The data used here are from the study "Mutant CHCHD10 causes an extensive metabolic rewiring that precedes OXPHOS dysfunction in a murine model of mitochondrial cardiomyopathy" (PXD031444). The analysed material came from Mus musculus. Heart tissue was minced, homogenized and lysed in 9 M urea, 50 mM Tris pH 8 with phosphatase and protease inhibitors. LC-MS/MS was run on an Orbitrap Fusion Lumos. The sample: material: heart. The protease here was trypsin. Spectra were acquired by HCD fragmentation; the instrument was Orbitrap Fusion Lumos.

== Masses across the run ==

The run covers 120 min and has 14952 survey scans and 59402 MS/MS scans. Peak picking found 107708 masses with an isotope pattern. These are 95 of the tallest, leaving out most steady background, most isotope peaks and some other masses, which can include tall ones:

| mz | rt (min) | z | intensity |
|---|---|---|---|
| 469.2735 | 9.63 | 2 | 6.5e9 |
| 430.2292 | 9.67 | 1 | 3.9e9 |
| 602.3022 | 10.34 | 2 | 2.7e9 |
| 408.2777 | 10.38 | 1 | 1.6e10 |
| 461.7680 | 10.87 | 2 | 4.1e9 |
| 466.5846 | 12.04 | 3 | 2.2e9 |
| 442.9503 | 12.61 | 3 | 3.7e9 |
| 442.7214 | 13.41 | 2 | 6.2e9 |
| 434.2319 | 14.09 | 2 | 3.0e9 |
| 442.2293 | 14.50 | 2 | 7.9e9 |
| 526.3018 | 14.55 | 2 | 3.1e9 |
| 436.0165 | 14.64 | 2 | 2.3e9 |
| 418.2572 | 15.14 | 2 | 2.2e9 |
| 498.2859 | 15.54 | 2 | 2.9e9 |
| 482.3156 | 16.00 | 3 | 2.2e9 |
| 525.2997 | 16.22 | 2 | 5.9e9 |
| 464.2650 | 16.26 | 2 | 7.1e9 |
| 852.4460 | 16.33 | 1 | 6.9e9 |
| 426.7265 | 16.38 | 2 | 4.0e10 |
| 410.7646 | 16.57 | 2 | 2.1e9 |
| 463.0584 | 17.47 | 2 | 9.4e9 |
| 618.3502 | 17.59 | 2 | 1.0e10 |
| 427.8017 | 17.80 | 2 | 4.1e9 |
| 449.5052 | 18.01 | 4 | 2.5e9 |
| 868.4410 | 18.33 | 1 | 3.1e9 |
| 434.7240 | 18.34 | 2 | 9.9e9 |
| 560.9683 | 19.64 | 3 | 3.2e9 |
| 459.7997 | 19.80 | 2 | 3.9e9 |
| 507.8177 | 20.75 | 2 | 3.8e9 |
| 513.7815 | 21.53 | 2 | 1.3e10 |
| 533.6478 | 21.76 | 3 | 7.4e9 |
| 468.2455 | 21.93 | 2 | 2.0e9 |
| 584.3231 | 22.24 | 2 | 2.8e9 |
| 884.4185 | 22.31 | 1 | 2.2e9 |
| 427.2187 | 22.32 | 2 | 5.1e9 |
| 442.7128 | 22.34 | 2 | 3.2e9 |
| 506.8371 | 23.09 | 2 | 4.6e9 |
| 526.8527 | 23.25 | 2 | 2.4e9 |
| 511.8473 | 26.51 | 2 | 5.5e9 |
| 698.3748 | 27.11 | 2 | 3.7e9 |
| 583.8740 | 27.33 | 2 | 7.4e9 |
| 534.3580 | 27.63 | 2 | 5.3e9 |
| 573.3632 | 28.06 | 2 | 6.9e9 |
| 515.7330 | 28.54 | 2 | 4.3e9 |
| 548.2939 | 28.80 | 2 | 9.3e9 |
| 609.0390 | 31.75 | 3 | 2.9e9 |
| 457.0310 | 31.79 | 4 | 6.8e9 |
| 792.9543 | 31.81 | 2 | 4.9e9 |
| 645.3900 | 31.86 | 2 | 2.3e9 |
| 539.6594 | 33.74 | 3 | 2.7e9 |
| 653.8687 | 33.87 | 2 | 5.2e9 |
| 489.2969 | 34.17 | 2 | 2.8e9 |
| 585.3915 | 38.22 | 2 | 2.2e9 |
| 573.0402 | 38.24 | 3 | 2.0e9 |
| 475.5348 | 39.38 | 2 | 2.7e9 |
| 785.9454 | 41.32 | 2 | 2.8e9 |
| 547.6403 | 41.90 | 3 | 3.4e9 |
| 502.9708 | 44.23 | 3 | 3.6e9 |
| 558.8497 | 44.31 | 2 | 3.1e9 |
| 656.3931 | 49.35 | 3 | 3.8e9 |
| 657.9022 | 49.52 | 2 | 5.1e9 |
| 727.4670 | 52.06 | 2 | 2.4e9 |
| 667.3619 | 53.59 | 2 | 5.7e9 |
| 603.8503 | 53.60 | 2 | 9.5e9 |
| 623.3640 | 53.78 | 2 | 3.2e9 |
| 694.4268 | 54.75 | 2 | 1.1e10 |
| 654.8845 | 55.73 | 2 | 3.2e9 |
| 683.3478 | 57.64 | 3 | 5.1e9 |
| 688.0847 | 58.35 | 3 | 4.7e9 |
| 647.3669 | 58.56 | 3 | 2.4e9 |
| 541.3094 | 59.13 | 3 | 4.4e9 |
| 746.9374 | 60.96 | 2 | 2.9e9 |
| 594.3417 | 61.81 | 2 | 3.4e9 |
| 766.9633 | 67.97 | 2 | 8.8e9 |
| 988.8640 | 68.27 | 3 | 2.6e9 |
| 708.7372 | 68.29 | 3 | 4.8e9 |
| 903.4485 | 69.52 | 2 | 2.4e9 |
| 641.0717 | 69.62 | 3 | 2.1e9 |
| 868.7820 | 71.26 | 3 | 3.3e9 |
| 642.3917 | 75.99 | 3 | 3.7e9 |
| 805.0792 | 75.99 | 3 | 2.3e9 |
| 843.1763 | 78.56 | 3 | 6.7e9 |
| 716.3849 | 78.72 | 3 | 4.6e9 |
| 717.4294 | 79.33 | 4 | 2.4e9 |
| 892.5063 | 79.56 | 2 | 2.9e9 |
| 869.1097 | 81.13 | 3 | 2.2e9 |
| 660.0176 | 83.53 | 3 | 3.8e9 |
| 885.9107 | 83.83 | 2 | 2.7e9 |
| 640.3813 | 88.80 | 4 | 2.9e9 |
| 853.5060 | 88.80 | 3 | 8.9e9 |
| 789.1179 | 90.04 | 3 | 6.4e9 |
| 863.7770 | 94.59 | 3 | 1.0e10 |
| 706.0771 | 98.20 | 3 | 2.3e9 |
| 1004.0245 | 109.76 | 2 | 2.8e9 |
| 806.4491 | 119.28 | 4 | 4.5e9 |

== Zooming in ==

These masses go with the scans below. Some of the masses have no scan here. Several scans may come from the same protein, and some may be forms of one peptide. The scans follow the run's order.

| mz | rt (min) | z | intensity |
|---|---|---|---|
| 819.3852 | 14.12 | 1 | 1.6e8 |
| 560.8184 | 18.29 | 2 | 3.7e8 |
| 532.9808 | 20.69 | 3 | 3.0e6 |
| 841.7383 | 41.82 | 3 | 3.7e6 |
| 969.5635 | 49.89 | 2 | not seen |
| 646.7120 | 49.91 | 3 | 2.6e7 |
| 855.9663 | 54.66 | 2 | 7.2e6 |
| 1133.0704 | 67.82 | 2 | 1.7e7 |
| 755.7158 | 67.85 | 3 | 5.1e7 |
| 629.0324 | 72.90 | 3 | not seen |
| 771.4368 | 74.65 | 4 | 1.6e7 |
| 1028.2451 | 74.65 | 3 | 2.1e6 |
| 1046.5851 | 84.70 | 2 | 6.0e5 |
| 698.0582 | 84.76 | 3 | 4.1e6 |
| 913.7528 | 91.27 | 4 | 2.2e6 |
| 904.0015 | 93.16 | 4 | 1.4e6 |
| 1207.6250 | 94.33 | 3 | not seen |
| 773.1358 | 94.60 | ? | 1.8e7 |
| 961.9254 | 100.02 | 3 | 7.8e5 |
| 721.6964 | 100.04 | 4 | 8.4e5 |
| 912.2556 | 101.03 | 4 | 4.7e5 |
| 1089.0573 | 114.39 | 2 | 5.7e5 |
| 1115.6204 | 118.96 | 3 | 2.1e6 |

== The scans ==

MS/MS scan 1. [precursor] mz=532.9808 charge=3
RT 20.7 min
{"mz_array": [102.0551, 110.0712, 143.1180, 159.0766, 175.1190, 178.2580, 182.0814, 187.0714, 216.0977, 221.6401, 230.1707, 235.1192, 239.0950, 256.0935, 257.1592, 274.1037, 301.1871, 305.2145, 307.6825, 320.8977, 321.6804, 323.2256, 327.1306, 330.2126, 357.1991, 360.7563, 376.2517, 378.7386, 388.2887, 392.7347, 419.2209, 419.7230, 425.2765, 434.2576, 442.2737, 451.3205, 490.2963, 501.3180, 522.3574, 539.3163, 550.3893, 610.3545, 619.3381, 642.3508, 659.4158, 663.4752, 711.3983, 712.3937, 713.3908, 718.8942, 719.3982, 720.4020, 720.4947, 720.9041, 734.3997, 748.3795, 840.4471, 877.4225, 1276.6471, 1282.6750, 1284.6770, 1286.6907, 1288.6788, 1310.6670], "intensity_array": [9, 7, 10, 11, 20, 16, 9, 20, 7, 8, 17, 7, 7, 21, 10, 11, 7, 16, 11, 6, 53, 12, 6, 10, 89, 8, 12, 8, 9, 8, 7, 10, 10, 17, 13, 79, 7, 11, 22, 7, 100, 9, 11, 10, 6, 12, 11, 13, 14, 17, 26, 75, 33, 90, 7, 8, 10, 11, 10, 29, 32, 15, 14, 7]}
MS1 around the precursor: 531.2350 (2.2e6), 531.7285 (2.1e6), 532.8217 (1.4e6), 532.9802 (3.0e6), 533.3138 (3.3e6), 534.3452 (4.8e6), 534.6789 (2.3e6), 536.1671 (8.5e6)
Candidate peptides:
  (+304.21)-ANEEELK(+304.21)R: fairly confident, 90%
Assignments:
102.0551,immonium E
175.1190,y1
305.2145,cleaved tag
360.7563,y3(2+)
376.2517,b1
425.2765,y4(2+)
490.2963,b2
619.3381,b3
748.3795,b4
877.4225,b5
Probable co-eluting peptide: (+304.21)-AYATEPHAK(+304.21) (3+, m/z 532.64): y1 451.3205, y2 522.3574, b2 539.3163, b3 610.3545, y3 659.4158, b4 711.3983, b5 840.4471

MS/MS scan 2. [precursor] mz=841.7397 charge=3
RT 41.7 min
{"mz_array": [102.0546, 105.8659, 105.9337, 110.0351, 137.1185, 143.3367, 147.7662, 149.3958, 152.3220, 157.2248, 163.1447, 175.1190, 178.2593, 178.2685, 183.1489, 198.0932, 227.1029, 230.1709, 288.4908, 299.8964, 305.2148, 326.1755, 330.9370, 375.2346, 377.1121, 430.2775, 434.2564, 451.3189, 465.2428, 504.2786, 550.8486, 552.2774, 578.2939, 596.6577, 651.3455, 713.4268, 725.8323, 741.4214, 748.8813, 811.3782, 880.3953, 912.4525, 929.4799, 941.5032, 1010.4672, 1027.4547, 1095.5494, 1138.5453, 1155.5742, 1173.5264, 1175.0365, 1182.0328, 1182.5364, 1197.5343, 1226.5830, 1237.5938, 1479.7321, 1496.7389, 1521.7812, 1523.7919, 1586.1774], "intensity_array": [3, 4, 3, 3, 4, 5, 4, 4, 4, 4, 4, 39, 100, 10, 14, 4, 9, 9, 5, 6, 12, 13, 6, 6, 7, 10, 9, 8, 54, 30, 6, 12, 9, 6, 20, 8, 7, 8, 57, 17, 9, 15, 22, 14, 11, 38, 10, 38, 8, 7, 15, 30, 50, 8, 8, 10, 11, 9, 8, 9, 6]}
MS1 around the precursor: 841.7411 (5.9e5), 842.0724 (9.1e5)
Candidate peptides:
  (+304.21)-C(+57.02)SVC(+57.02)SEPIMPEPGRDETVR: confident, 99%
Assignments:
102.0546,immonium E
175.1190,y1
227.1029,int. EP
305.2148,cleaved tag
375.2346,y3
377.1121,int. C(+57.02)SE
465.2428,b1
504.2786,y4
552.2774,b2
578.2939,y10(2+)
651.3455,b3
748.8813,y13(2+)
811.3782,b4
880.3953,b5-H2O
912.4525,y8-NH3
929.4799,y8
1010.4672,b15(2+)
1027.4547,b6
1138.5453,y10-NH3
1155.5742,y10
1175.0365,b18(2+)
1237.5938,b8
1479.7321,y13-NH3
1496.7389,y13

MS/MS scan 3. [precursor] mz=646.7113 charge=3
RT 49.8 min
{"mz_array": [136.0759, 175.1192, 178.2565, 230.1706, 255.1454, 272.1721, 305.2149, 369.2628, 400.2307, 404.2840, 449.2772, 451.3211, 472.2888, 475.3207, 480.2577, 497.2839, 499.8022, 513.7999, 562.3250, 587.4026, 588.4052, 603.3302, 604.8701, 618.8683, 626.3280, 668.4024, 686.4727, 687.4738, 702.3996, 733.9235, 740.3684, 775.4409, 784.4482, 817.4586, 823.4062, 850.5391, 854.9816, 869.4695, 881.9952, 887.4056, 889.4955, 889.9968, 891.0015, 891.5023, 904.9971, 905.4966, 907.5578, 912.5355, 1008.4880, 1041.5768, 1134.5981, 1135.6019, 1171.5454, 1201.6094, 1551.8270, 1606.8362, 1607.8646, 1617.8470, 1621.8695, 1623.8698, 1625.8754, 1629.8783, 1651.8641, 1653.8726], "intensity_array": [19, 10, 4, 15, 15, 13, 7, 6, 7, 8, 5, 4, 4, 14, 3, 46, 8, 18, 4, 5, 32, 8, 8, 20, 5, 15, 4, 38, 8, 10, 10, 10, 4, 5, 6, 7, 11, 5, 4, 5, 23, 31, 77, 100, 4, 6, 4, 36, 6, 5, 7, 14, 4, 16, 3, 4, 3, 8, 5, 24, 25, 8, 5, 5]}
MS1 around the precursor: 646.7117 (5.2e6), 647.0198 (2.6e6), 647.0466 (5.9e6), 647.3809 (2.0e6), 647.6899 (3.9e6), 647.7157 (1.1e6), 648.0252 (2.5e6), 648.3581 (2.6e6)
Candidate peptides:
  (+304.21)-K(+304.21)C(+57.02)EPIVMTVPR: confident, 99%
Assignments:
175.1192,y1
255.1454,y2-NH3
272.1721,y2
305.2149,cleaved tag
369.2628,b1(2+)
449.2772,b2(2+)
472.2888,y4
513.7999,b3(2+)
562.3250,b4(2+)
603.3302,y5
618.8683,b5(2+)
668.4024,b6(2+)
702.3996,y6
733.9235,b7(2+)
775.4409,b8-H2O(2+)
784.4482,b8(2+)
912.5355,y8
1041.5768,y9
1201.6094,y10

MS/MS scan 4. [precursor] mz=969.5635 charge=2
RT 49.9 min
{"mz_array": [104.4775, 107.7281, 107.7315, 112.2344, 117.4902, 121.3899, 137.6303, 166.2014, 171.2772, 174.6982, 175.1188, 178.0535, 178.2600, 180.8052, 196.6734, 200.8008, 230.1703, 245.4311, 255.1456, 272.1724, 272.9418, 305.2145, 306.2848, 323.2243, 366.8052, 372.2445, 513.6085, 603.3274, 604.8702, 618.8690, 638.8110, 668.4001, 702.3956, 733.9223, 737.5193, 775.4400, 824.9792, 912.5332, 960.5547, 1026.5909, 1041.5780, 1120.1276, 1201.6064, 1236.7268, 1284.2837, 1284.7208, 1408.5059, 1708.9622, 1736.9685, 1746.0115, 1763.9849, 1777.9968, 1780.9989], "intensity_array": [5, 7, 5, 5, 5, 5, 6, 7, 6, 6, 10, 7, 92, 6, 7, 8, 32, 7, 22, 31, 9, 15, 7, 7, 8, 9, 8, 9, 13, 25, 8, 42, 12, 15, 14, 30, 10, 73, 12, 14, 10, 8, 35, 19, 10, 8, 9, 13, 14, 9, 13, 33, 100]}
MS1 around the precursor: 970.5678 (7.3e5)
The same neutral mass as scan 3, at another charge and at about the same time. Recurring here: that scan's b7(2+), y1, y2, y5, y6, y8, y9 and y10.
Candidate peptides:
  (+304.21)-K(+304.21)C(+57.02)EPIVMTVPR: confident, 99%
Assignments:
175.1188,y1
255.1456,y2-NH3
272.1724,y2
305.2145,cleaved tag
603.3274,y5
618.8690,b5(2+)
668.4001,b6(2+)
702.3956,y6
733.9223,b7(2+)
737.5193,b1
775.4400,b8-H2O(2+)
824.9792,b9-H2O(2+)
912.5332,y8
960.5547,p-H2O(2+)
1026.5909,b3
1041.5780,y9
1201.6064,y10
1236.7268,b5

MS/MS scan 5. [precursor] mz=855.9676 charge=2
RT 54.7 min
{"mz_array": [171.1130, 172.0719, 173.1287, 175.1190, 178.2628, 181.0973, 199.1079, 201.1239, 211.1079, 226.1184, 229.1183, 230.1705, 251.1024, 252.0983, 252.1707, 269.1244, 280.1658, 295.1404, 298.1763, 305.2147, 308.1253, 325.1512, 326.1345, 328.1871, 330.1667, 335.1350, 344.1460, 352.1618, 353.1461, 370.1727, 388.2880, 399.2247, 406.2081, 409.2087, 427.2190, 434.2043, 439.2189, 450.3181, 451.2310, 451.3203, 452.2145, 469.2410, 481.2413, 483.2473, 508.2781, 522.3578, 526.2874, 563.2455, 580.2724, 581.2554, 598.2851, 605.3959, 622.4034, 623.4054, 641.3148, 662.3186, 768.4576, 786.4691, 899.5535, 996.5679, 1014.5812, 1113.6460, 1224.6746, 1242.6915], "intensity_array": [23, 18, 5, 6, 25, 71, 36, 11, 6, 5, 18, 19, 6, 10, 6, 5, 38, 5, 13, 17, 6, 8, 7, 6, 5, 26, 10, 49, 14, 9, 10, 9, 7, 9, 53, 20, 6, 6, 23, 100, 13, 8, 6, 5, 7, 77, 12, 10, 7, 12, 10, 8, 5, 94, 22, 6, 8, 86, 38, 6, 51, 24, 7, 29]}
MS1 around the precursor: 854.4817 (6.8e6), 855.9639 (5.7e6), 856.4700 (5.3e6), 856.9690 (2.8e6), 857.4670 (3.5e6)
Candidate peptides:
  GNPTVEVDLYTAK(+304.21): confident, 99%
Assignments:
171.1130,int. PT-CO
172.0719,b2
173.1287,int. TV-CO
181.0973,int. PT-H2O
199.1079,int. PT
201.1239,int. TV
211.1079,int. VE-H2O
229.1183,int. VE
252.0983,b3-NH3
269.1244,b3
280.1658,int. PTV-H2O
298.1763,int. PTV
305.2147,cleaved tag
326.1345,int. EVD-H2O
328.1871,int. VEV
330.1667,int. TVE
344.1460,int. EVD
352.1618,b4-H2O
353.1461,b4-NH3
370.1727,b4
427.2190,int. PTVE
451.2310,b5-H2O
451.3203,y1
452.2145,b5-NH3
469.2410,b5
522.3578,y2
526.2874,int. PTVEV
580.2724,b6-H2O
581.2554,b6-NH3
598.2851,b6
605.3959,y3-H2O
623.4054,y3
641.3148,int. PTVEVD
768.4576,y4-H2O
786.4691,y4
899.5535,y5
996.5679,y6-H2O
1014.5812,y6
1113.6460,y7
1224.6746,y8-H2O
1242.6915,y8

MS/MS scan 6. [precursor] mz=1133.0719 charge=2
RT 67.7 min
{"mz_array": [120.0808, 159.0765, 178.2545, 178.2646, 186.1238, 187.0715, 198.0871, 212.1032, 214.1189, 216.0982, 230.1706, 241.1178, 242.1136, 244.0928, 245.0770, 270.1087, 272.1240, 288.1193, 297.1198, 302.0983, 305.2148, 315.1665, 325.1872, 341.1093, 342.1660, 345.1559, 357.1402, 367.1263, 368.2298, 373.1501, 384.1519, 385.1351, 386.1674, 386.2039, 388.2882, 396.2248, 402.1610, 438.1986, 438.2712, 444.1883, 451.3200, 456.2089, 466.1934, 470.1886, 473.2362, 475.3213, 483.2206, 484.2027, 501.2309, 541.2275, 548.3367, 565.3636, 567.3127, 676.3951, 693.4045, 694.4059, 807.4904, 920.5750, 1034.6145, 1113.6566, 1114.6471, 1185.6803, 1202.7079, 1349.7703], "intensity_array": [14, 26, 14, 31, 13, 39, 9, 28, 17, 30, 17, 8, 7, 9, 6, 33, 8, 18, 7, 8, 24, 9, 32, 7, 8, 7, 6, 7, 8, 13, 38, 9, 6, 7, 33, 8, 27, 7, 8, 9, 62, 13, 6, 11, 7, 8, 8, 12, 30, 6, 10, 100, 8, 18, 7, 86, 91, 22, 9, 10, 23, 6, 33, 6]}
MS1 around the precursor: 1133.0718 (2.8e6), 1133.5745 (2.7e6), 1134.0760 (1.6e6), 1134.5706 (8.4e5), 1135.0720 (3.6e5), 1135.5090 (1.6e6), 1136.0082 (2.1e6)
Candidate peptides:
  DATNVGDEGGFAPNILENK(+304.21): confident, 99%
Assignments:
120.0808,immonium F
159.0765,a2
186.1238,int. NV-CO
187.0715,b2
198.0871,int. TN-H2O
212.1032,int. PN
214.1189,int. NV
216.0982,int. TN
244.0928,int. EN
245.0770,int. DE
270.1087,b3-H2O
272.1240,int. VGD
288.1193,b3
302.0983,int. GDE
305.2148,cleaved tag
315.1665,int. TNV
325.1872,int. PNI
384.1519,b4-H2O
385.1351,b4-NH3
386.1674,int. NVGD
386.2039,int. ATNV
396.2248,int. APNI
402.1610,b4
438.2712,int. PNIL
451.3200,y1
473.2362,a5
483.2206,b5-H2O
484.2027,b5-NH3
501.2309,b5
541.2275,b6-NH3
548.3367,y2-NH3
565.3636,y2
567.3127,int. PNILE
676.3951,y3-H2O
694.4059,y3
807.4904,y4
920.5750,y5
1034.6145,y6
1113.6566,y7-H2O
1114.6471,y7-NH3
1185.6803,y8-NH3
1202.7079,y8
1349.7703,y9

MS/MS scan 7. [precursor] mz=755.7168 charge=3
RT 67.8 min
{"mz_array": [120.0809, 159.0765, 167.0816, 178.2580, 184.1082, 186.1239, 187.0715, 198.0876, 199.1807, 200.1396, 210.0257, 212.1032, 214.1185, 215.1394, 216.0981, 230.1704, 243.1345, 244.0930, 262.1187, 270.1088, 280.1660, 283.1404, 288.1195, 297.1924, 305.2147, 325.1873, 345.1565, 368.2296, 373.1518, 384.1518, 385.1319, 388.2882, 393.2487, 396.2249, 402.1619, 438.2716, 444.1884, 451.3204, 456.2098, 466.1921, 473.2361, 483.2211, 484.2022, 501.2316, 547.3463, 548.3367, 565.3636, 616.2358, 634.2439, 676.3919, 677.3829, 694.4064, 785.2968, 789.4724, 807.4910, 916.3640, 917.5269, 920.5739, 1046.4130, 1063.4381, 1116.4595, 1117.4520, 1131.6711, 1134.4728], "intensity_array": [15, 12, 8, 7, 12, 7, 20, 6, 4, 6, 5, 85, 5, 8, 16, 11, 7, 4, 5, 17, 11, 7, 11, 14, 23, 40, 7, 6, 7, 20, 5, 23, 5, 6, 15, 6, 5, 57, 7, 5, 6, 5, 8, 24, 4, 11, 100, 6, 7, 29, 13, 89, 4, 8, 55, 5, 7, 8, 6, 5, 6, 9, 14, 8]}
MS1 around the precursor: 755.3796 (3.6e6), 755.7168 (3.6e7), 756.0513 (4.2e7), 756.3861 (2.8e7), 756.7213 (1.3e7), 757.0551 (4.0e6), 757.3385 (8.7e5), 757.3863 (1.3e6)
The same neutral mass as scan 6, in a different charge state and at about the same time. The peaks in common include that scan's b3, b4, b5, y1, y2, y3, y4 and y5.
Candidate peptides:
  DATNVGDEGGFAPNILENK(+304.21): confident, 99%
Assignments:
120.0809,immonium F
159.0765,a2
184.1082,int. PN-CO
186.1239,int. NV-CO
187.0715,b2
198.0876,int. TN-H2O
212.1032,int. PN
214.1185,int. NV
215.1394,int. LE-CO
216.0981,int. TN
243.1345,int. LE
244.0930,int. EN
262.1187,int. GGF
270.1088,b3-H2O
283.1404,int. APN
288.1195,b3
305.2147,cleaved tag
325.1873,int. PNI
384.1518,b4-H2O
385.1319,b4-NH3
396.2249,int. APNI
402.1619,b4
438.2716,int. PNIL
451.3204,y1
473.2361,a5
483.2211,b5-H2O
484.2022,b5-NH3
501.2316,b5
548.3367,y2-NH3
565.3636,y2
676.3919,y3-H2O
677.3829,y3-NH3
694.4064,y3
785.2968,b8-NH3
789.4724,y4-H2O
807.4910,y4
916.3640,b10
920.5739,y5
1046.4130,b11-NH3
1063.4381,b11
1116.4595,b12-H2O
1117.4520,b12-NH3
1131.6711,y7
1134.4728,b12

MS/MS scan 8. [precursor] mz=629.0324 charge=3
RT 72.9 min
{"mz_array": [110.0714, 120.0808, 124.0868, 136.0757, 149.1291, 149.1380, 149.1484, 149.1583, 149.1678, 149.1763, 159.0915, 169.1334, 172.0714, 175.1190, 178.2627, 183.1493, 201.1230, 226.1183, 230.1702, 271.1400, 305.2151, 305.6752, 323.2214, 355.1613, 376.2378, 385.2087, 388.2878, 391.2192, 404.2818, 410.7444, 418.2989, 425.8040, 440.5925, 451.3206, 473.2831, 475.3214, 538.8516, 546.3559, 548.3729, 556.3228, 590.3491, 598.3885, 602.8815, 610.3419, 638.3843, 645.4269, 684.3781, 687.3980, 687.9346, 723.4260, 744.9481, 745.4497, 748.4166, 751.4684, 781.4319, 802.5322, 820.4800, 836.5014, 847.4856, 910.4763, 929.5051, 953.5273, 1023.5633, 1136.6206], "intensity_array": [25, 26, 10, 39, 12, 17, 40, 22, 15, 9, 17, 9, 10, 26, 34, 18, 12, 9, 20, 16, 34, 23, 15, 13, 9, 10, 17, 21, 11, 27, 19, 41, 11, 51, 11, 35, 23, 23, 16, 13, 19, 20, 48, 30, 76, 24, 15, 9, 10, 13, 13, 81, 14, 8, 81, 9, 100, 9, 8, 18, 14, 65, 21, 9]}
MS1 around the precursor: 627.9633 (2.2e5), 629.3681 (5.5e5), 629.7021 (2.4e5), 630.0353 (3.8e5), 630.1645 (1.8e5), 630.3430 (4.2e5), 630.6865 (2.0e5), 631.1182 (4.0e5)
Candidate peptides: not identified
A peptide near this m/z would explain some peaks: (+304.21)-GLYLSDIPIHNALR (3+, m/z 629.37): y1 175.1190, y4 473.2831, b2 475.3214, y5 610.3419, b3 638.3843, y6 723.4260, b4 751.4684, y7 820.4800, b6 953.5273

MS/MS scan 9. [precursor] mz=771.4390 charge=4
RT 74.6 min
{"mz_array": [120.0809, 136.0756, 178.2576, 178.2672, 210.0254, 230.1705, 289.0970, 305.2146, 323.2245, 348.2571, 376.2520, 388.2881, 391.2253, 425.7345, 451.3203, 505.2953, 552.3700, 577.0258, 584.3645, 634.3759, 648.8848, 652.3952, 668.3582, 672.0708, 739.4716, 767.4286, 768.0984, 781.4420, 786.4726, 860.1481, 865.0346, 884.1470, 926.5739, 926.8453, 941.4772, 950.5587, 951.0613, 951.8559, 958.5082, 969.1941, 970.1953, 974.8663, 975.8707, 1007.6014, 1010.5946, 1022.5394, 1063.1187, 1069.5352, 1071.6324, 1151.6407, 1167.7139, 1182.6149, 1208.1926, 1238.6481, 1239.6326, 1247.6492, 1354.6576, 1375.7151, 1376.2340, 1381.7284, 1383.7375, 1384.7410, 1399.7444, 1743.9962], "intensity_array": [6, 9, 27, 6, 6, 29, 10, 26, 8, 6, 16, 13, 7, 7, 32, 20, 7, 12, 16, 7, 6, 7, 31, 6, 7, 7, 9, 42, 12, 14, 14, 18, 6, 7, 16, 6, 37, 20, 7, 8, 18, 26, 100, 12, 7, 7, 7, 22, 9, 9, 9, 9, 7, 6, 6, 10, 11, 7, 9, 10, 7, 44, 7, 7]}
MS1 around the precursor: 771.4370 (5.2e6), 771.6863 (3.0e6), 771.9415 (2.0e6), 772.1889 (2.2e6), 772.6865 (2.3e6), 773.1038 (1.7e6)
Candidate peptides:
  (+304.21)-AEYLC(+57.02)QIGDK(+304.21)EGALTAFRK(+304.21): confident, 99%
Assignments:
120.0809,immonium F
136.0756,immonium Y
289.0970,int. C(+57.02)Q
305.2146,cleaved tag
348.2571,a1
376.2520,b1
451.3203,y1
505.2953,b2
577.0258,y10(3+)
584.3645,y8(2+)
634.3759,y12(3+)
648.8848,y9(2+)
668.3582,b3
672.0708,y13(3+)
768.0984,y15(3+)
781.4420,b4
860.1481,y17(3+)
865.0346,y10(2+)
926.5739,y5
941.4772,b5
951.0613,y12(2+)
958.5082,b11(2+)
1007.6014,y13(2+)
1022.5394,b13(2+)
1063.1187,y14-NH3(2+)
1069.5352,b6
1071.6324,y14(2+)
1151.6407,y15(2+)
1167.7139,y8
1182.6149,b7
1208.1926,y16(2+)
1238.6481,b17(2+)
1239.6326,b8
1354.6576,b9

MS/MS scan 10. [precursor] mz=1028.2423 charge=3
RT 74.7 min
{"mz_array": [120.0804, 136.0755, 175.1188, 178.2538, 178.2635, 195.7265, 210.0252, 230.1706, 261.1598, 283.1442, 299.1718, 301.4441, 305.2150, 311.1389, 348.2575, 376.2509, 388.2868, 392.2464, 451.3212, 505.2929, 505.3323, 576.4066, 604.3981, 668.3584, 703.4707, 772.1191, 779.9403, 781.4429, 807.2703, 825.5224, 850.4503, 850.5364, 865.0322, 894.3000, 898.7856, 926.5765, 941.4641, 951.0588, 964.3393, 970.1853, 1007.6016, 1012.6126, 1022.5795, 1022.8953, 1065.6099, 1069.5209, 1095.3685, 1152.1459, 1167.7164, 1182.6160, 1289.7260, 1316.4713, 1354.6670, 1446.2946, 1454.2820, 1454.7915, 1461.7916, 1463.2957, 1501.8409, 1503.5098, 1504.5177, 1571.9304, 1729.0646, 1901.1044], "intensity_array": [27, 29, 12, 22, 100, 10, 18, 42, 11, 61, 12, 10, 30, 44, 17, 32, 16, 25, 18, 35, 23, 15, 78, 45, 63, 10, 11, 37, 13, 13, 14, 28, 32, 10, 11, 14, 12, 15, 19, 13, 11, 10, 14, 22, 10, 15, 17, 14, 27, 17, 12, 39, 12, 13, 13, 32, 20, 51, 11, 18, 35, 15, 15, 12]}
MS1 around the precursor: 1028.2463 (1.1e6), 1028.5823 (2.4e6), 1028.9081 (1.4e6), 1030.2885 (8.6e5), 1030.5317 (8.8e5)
Same neutral mass as scan 9, in a different charge state and at about the same time. The peaks in common include scan 9's b7, b9, y1, y5, y8, y10(2+), y12(2+) and y13(2+).
Candidate peptides:
  (+304.21)-AEYLC(+57.02)QIGDK(+304.21)EGALTAFRK(+304.21): confident, 99%
Assignments:
120.0804,immonium F
136.0755,immonium Y
299.1718,int. QIG
305.2150,cleaved tag
348.2575,a1
376.2509,b1
451.3212,y1
505.2929,b2
668.3584,b3
781.4429,b4
825.5224,y4
865.0322,y10(2+)
926.5765,y5
941.4641,b5
951.0588,y12(2+)
1007.6016,y13(2+)
1022.5795,p-NH3(3+)
1069.5209,b6
1167.7164,y8
1182.6160,b7
1289.7260,y17(2+)
1354.6670,b9
1729.0646,y10
1901.1044,y12

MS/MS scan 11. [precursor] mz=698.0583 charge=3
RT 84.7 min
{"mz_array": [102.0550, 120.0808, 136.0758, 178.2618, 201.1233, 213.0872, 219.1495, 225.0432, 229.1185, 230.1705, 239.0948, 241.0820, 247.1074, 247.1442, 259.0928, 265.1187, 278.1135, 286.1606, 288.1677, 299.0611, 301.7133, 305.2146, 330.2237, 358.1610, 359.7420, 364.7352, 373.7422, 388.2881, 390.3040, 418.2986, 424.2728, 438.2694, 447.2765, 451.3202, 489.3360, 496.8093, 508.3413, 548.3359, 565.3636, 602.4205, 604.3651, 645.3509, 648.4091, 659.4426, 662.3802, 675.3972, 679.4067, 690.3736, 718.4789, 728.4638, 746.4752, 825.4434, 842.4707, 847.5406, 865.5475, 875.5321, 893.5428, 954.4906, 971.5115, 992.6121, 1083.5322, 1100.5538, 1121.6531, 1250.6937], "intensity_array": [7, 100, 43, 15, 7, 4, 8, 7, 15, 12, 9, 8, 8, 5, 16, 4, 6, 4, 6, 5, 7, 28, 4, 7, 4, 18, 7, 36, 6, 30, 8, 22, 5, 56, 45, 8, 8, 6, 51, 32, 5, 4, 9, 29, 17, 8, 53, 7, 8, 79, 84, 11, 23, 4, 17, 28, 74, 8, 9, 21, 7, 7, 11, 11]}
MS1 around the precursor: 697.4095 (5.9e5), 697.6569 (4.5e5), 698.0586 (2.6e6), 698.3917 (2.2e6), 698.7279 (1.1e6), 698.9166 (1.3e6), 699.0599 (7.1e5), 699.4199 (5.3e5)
Candidate peptides:
  (+304.21)-LALGSFVEEYNNK(+304.21): confident, 99%
Assignments:
102.0550,immonium E
120.0808,immonium F
136.0758,immonium Y
201.1233,int. VE-CO
219.1495,int. FV-CO
229.1185,int. VE
241.0820,int. EE-H2O
247.1442,int. FV
259.0928,int. EE
278.1135,int. YN
305.2146,cleaved tag
358.1610,int. VEE
390.3040,a1
418.2986,b1
451.3202,y1
489.3360,b2
548.3359,y2-NH3
565.3636,y2
602.4205,b3
659.4426,b4
662.3802,y3-NH3
679.4067,y3
718.4789,a5
728.4638,b5-H2O
746.4752,b5
825.4434,y4-NH3
842.4707,y4
865.5475,a6
875.5321,b6-H2O
893.5428,b6
954.4906,y5-NH3
971.5115,y5
992.6121,b7
1083.5322,y6-NH3
1100.5538,y6
1121.6531,b8
1250.6937,b9

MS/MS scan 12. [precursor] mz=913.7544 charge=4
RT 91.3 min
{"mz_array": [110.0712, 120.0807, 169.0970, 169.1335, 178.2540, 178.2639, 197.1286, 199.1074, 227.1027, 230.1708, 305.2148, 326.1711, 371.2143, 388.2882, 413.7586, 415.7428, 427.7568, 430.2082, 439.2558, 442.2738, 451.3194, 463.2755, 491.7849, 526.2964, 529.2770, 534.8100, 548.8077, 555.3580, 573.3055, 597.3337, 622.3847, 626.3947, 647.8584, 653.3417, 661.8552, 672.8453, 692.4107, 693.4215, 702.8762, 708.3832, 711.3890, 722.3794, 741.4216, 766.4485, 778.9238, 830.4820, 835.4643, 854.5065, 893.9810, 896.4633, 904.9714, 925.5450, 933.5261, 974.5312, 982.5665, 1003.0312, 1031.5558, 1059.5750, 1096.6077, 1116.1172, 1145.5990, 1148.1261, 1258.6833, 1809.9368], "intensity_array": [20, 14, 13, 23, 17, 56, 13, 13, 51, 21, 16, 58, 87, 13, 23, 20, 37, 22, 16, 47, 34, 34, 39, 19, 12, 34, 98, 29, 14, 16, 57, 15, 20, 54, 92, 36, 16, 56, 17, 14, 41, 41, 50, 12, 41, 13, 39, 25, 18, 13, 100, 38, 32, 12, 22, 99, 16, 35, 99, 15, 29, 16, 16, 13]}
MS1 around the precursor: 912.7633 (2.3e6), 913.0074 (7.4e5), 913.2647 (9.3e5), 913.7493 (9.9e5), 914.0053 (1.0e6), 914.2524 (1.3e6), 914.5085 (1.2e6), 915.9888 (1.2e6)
Candidate peptides:
  (+304.21)-HIADLAGNPEVILPVPAFNVINGGSHAGNK(+304.21) + a sodium ion in place of a proton (+21.982 Da) (site open): fairly confident, 90%
Assignments:
110.0712,immonium H
120.0807,immonium F
169.0970,int. PA
169.1335,int. PV-CO
197.1286,int. PV
305.2148,cleaved tag
371.2143,b4(2+)
415.7428,y5(2+)
427.7568,b5(2+)
430.2082,int. PAFN
442.2738,b1
451.3194,y1
463.2755,b6(2+)
491.7849,b7(2+)
529.2770,int. PAFNV
548.8077,b8(2+)
555.3580,b2
573.3055,y9(2+)
597.3337,b9(2+)
622.3847,y3
626.3947,b3
672.8453,b10(2+)
693.4215,y4
722.3794,b11(2+)
741.4216,b4
778.9238,b12(2+)
830.4820,y5
835.4643,b13(2+)
854.5065,b5
893.9810,y15(2+)
925.5450,b6
933.5261,b15(2+)
974.5312,y7
982.5665,b7
1031.5558,y8
1096.6077,b8
1145.5990,y9
1148.1261,b19(2+)
1258.6833,y10

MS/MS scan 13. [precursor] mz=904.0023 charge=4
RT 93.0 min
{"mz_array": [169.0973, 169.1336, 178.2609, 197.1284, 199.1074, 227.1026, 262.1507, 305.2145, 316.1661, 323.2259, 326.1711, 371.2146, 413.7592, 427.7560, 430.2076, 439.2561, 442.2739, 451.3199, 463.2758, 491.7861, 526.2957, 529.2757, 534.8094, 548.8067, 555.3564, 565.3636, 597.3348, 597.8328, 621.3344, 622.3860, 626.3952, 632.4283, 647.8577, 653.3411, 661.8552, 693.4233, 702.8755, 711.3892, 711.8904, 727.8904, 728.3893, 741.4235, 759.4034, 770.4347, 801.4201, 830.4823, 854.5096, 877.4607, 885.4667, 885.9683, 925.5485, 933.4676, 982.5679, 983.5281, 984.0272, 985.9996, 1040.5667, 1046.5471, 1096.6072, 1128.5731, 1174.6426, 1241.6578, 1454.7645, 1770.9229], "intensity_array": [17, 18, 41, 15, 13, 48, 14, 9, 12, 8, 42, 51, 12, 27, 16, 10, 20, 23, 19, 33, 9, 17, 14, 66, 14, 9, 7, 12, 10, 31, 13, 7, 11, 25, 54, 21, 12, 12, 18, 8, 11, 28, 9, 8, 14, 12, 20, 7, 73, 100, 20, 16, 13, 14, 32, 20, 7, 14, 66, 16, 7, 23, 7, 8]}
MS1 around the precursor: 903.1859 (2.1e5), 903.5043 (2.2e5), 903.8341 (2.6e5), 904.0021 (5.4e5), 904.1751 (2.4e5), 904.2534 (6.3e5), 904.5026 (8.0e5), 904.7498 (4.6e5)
Against scan 12, the neutral mass is about 39.01 Da lighter. The peaks in common include that scan's b7(2+), b8, b8(2+), b9(2+), y1, y3, y4 and y5.
Candidate peptides:
  (+304.21)-HIADLAGNPEVILPVPAFNVIN(-17.03)GGSHAGNK(+304.21): leaning, 70%
  another sequence or form: doubtful, 30%
Assignments:
169.0973,int. PA
169.1336,int. PV-CO
197.1284,int. PV
199.1074,int. PE-CO
227.1026,int. PE
305.2145,cleaved tag
316.1661,int. PAF
326.1711,int. PEV
371.2146,b4(2+)
427.7560,b5(2+)
430.2076,int. PAFN
439.2561,int. PEVI
442.2739,b1
451.3199,y1
463.2758,b6(2+)
491.7861,b7(2+)
529.2757,int. PAFNV
548.8067,b8(2+)
555.3564,b2
565.3636,y2
597.3348,b9(2+)
621.3344,y10(2+)
622.3860,y3
626.3952,b3
653.3411,b10-NH3(2+)
661.8552,b10(2+)
693.4233,y4
702.8755,b11-NH3(2+)
711.3892,b11(2+)
711.8904,b11(2+)+i
727.8904,y12(2+)
728.3893,y12(2+)+i
741.4235,b4
801.4201,y13(2+)
830.4823,y5
854.5096,b5
885.4667,y15(2+)
885.9683,y15(2+)+i
925.5485,b6
982.5679,b7
983.5281,y17(2+)
984.0272,y17(2+)+i
1096.6072,b8
1128.5731,y9
1241.6578,y10
1454.7645,y12

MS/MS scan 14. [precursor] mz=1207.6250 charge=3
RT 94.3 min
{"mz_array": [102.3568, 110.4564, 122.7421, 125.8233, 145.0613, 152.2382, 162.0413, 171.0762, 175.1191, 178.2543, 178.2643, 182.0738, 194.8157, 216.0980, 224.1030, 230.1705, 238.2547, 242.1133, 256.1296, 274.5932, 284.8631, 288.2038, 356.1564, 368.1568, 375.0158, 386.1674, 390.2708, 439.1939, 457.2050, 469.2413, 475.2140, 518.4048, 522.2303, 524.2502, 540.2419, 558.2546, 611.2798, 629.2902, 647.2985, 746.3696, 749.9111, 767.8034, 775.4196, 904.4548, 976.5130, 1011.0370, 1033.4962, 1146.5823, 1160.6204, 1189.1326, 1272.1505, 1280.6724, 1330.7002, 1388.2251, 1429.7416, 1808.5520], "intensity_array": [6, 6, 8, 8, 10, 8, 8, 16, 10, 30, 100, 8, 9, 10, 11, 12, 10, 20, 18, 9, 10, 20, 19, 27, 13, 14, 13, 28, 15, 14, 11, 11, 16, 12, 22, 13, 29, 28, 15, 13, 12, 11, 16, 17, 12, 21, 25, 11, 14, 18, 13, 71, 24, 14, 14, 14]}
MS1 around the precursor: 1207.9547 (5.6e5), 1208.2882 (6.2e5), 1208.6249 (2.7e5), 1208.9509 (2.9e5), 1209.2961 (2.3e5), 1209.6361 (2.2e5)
Candidate peptides:
  SGASTATAVTDVPSGNLAGAGEAGK(+304.21)LEEVMQELR: fairly confident, 90%
Assignments:
145.0613,b2
175.1191,y1
216.0980,b3
224.1030,int. PSG-H2O
242.1133,int. PSG
288.2038,y2
356.1564,int. PSGN
386.1674,b5-H2O
457.2050,b6-H2O
469.2413,int. PSGNL
475.2140,b6
558.2546,b7-H2O
629.2902,b8-H2O
647.2985,b8
746.3696,b9
775.4196,y6
904.4548,y7
1011.0370,y16(2+)
1033.4962,y8
1146.5823,y9
1272.1505,y22-NH3(2+)
1280.6724,y22(2+)
1429.7416,y25-NH3(2+)

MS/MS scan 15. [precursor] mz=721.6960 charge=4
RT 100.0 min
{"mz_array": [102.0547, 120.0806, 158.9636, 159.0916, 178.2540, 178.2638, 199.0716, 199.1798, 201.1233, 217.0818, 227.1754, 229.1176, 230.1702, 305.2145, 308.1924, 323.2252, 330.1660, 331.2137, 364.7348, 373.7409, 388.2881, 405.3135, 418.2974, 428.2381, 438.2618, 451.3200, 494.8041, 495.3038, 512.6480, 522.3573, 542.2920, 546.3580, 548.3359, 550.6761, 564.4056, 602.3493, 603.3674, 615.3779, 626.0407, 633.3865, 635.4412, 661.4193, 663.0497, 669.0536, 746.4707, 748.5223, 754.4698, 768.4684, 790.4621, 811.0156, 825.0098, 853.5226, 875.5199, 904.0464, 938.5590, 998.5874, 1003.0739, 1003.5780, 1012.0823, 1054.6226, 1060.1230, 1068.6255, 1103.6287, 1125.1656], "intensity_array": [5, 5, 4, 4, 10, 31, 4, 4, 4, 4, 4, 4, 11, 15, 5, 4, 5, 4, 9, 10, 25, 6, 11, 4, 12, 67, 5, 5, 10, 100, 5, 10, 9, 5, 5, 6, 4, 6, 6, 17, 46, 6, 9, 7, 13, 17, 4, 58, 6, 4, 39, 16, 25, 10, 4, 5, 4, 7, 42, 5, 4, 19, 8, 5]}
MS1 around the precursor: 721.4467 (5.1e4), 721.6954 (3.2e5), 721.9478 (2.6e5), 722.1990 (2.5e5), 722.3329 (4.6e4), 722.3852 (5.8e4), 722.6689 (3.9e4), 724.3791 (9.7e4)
Candidate peptides:
  (+304.21)-IQSLELDK(+304.21)LGTSELLLAK(+304.21): confident, 99%
Assignments:
102.0547,immonium E
199.0716,int. SE-H2O
199.1798,int. LL-CO
201.1233,int. SL
217.0818,int. SE
227.1754,int. LL
229.1176,int. LD
305.2145,cleaved tag
330.1660,int. SLE
418.2974,b1
451.3200,y1
522.3573,y2
546.3580,b2
548.3359,int. DK(+304.21)
615.3779,b3-H2O
633.3865,b3
635.4412,y3
661.4193,int. LDK(+304.21)
746.4707,b4
748.5223,y4
768.4684,b8(2+)
790.4621,int. ELDK(+304.21)
825.0098,b9(2+)
853.5226,b10(2+)
875.5199,b5
904.0464,b11(2+)
938.5590,b12-H2O(2+)
1003.0739,b13-H2O(2+)
1003.5780,b13-NH3(2+)
1012.0823,b13(2+)
1068.6255,b14(2+)
1103.6287,b7
1125.1656,b15(2+)

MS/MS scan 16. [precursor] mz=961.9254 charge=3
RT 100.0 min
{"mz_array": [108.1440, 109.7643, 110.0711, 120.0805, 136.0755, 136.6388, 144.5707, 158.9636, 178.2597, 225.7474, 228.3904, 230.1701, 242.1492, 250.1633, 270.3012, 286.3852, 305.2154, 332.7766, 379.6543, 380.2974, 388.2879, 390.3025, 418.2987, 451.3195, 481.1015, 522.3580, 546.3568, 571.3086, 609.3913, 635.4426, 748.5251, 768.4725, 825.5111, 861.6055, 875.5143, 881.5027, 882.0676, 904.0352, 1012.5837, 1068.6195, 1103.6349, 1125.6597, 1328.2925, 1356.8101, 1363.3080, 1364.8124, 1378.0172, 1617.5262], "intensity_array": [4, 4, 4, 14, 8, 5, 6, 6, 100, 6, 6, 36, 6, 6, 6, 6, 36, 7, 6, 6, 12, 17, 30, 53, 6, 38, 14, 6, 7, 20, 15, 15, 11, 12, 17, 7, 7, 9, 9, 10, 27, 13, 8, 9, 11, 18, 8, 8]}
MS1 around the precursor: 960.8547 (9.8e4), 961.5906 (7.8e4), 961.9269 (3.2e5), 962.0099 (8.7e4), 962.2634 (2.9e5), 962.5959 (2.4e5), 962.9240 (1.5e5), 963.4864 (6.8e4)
The same neutral mass as scan 15, in a different charge state and at about the same time. Shared peaks include scan 15's b7, b8(2+), b11(2+), b14(2+), y1, y2, y3 and y4.
Candidate peptides:
  (+304.21)-IQSLELDK(+304.21)LGTSELLLAK(+304.21): confident, 99%
Assignments:
305.2154,cleaved tag
390.3025,a1
418.2987,b1
451.3195,y1
522.3580,y2
546.3568,b2
635.4426,y3
748.5251,y4
768.4725,b8(2+)
861.6055,y5
875.5143,b5
882.0676,y11-H2O(2+)
904.0352,b11(2+)
1068.6195,b14(2+)
1103.6349,b7

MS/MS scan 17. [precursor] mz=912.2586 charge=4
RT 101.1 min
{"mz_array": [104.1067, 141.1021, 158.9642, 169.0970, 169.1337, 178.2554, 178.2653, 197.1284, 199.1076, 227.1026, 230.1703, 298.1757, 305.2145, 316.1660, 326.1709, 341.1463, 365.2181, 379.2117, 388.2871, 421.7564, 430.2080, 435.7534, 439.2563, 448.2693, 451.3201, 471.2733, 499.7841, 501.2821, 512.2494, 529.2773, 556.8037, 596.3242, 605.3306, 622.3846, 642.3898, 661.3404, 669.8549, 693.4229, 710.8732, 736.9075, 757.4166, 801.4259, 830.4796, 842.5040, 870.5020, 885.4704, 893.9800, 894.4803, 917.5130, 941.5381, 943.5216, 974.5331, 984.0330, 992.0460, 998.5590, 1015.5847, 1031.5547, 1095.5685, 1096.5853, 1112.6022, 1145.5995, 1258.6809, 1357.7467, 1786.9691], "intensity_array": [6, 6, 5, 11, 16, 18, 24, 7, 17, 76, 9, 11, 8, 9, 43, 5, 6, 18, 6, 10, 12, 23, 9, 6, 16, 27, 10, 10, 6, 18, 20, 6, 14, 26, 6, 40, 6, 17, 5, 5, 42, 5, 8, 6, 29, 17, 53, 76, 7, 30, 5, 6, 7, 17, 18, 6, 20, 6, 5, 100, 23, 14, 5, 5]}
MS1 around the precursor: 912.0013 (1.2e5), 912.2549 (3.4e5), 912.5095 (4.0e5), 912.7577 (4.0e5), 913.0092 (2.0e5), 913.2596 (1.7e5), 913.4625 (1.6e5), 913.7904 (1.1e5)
Against scan 12, this peptide measures about 5.98 Da lighter. Recurring here: scan 12's y3, y4, y5, y7, y8, y9, y10 and y15(2+). Shifted by that mass, divided by the ion's charge: that scan's b10(2+) to 669.8549.
Candidate peptides:
  (+304.21)-H(+15.99)IADLAGNPEVILPVPAFNVINGGSHAGNK(+304.21): leaning, 70%
  another sequence or form: doubtful, 30%
Assignments:
141.1021,int. PA-CO
169.0970,int. PA
169.1337,int. PV-CO
197.1284,int. PV
199.1076,int. PE-CO
227.1026,int. PE
305.2145,cleaved tag
316.1660,int. PAF
326.1709,int. PEV
341.1463,int. NPE
365.2181,int. PVPA
379.2117,b4(2+)
430.2080,int. PAFN
435.7534,b5(2+)
439.2563,int. PEVI
451.3201,y1
471.2733,b6(2+)
499.7841,b7(2+)
529.2773,int. PAFNV
556.8037,b8(2+)
596.3242,y15(3+)
605.3306,b9(2+)
622.3846,y3
642.3898,b3
661.3404,b10-NH3(2+)
669.8549,b10(2+)
693.4229,y4
710.8732,b11-NH3(2+)
757.4166,b4
801.4259,y13-NH3(2+)
830.4796,y5
842.5040,a5
870.5020,b5
885.4704,y15-NH3(2+)
893.9800,y15(2+)
894.4803,y15(2+)+i
917.5130,y6
941.5381,b6
943.5216,y16(2+)
974.5331,y7
992.0460,y17(2+)
998.5590,b7
1031.5547,y8
1095.5685,b8-NH3
1112.6022,b8
1145.5995,y9
1258.6809,y10
1357.7467,y11

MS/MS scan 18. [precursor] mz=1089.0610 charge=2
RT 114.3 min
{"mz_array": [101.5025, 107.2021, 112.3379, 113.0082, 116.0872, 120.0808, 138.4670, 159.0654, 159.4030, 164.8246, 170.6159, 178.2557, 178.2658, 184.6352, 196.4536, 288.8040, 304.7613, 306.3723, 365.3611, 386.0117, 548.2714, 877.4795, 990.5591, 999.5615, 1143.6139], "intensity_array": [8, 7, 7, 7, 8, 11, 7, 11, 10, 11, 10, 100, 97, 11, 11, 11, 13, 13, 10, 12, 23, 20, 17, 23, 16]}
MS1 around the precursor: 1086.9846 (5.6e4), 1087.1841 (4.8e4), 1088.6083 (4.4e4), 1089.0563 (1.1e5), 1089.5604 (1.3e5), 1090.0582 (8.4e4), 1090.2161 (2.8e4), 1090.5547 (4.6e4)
Candidate peptides: no peptide assigned

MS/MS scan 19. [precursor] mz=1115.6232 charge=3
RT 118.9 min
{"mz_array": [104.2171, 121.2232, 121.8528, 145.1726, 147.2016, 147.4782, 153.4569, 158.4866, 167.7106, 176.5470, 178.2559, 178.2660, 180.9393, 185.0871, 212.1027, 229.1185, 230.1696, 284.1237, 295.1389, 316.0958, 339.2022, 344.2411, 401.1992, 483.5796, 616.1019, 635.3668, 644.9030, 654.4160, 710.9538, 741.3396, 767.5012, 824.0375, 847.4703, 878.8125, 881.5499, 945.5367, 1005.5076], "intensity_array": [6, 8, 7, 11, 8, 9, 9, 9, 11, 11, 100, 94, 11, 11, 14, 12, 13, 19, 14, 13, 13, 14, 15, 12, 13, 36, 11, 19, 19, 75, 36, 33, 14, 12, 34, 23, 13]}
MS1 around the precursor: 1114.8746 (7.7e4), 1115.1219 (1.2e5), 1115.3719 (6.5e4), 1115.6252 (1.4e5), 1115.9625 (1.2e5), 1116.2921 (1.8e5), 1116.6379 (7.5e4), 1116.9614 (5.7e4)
Candidate peptides:
  (+304.21)-ITK(+304.21)LDQILLN(+0.98)GNNITMLVPGGEGPEV: fairly confident, 85%
  another sequence or form: doubtful, 15%
Assignments:
212.1027,int. PGG
229.1185,y2-H2O
284.1237,int. EGP
401.1992,y4
654.4160,b6(2+)
710.9538,b7(2+)
741.3396,y8
767.5012,b8(2+)
824.0375,b9(2+)
881.5499,b10(2+)

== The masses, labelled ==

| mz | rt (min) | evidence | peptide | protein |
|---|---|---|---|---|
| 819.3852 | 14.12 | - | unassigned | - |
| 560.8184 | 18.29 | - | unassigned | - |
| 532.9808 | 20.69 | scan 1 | (+304.21)-ANEEELK(+304.21)R | Psmd6 |
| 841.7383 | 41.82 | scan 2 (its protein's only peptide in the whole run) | (+304.21)-C(+57.02)SVC(+57.02)SEPIMPEPGRDETVR | Zyx (rests on one peptide) |
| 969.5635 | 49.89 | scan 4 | (+304.21)-K(+304.21)C(+57.02)EPIVMTVPR | Coro1b |
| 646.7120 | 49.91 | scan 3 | (+304.21)-K(+304.21)C(+57.02)EPIVMTVPR | Coro1b |
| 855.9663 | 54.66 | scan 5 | GNPTVEVDLYTAK(+304.21) | Eno1 (or a close relative) |
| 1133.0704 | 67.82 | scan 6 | DATNVGDEGGFAPNILENK(+304.21) | Eno1 |
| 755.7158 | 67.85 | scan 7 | DATNVGDEGGFAPNILENK(+304.21) | Eno1 |
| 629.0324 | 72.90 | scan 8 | unassigned | - |
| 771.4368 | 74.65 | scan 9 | (+304.21)-AEYLC(+57.02)QIGDK(+304.21)EGALTAFRK(+304.21) | Psmd6 |
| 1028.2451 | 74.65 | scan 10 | (+304.21)-AEYLC(+57.02)QIGDK(+304.21)EGALTAFRK(+304.21) | Psmd6 |
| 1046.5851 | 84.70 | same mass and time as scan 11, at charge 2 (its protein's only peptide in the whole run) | (+304.21)-LALGSFVEEYNNK(+304.21) | Dcaf7 (rests on one peptide) |
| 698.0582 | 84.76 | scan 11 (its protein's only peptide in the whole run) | (+304.21)-LALGSFVEEYNNK(+304.21) | Dcaf7 (rests on one peptide) |
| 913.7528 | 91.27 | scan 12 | (+304.21)-HIADLAGNPEVILPVPAFNVINGGSHAGNK(+304.21) + a sodium ion in place of a proton (+21.982 Da) (site open) | Eno1 |
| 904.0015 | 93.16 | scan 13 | (+304.21)-HIADLAGNPEVILPVPAFNVIN(-17.03)GGSHAGNK(+304.21) (uncertain) | Eno1, if the peptide is right |
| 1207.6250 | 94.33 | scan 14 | SGASTATAVTDVPSGNLAGAGEAGK(+304.21)LEEVMQELR | Coro1b |
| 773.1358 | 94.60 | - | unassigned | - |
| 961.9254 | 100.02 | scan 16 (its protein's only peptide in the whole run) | (+304.21)-IQSLELDK(+304.21)LGTSELLLAK(+304.21) | Asap1 (rests on one peptide) |
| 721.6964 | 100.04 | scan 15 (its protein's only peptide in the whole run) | (+304.21)-IQSLELDK(+304.21)LGTSELLLAK(+304.21) | Asap1 (rests on one peptide) |
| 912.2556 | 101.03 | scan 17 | (+304.21)-H(+15.99)IADLAGNPEVILPVPAFNVINGGSHAGNK(+304.21) (uncertain) | Eno1, if the peptide is right |
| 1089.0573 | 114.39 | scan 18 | unassigned | - |
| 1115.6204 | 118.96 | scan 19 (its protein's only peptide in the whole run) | (+304.21)-ITK(+304.21)LDQILLN(+0.98)GNNITMLVPGGEGPEV | Lsm5 (rests on one peptide) |

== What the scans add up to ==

- Scans 1, 9 and 10: 2 peptides of 26S proteasome non-ATPase regulatory subunit 6 (Psmd6, Q99JI4). These scans cover residues 76-83 and 108-126 of its 389 residues.
- Scans 3, 4 and 14: 2 peptides of Coronin-1B (Coro1b, Q9WUM3). These scans cover residues 344-354 and 423-456 of its 484 residues.
- Scans 5, 6, 7 and 12: 3 peptides of Alpha-enolase (Eno1, P17182). These scans cover residues 16-28, 133-162 and 203-221 of its 434 residues. 1 of the peptides could also come from a close relative. Scans 13 and 17 may belong here too.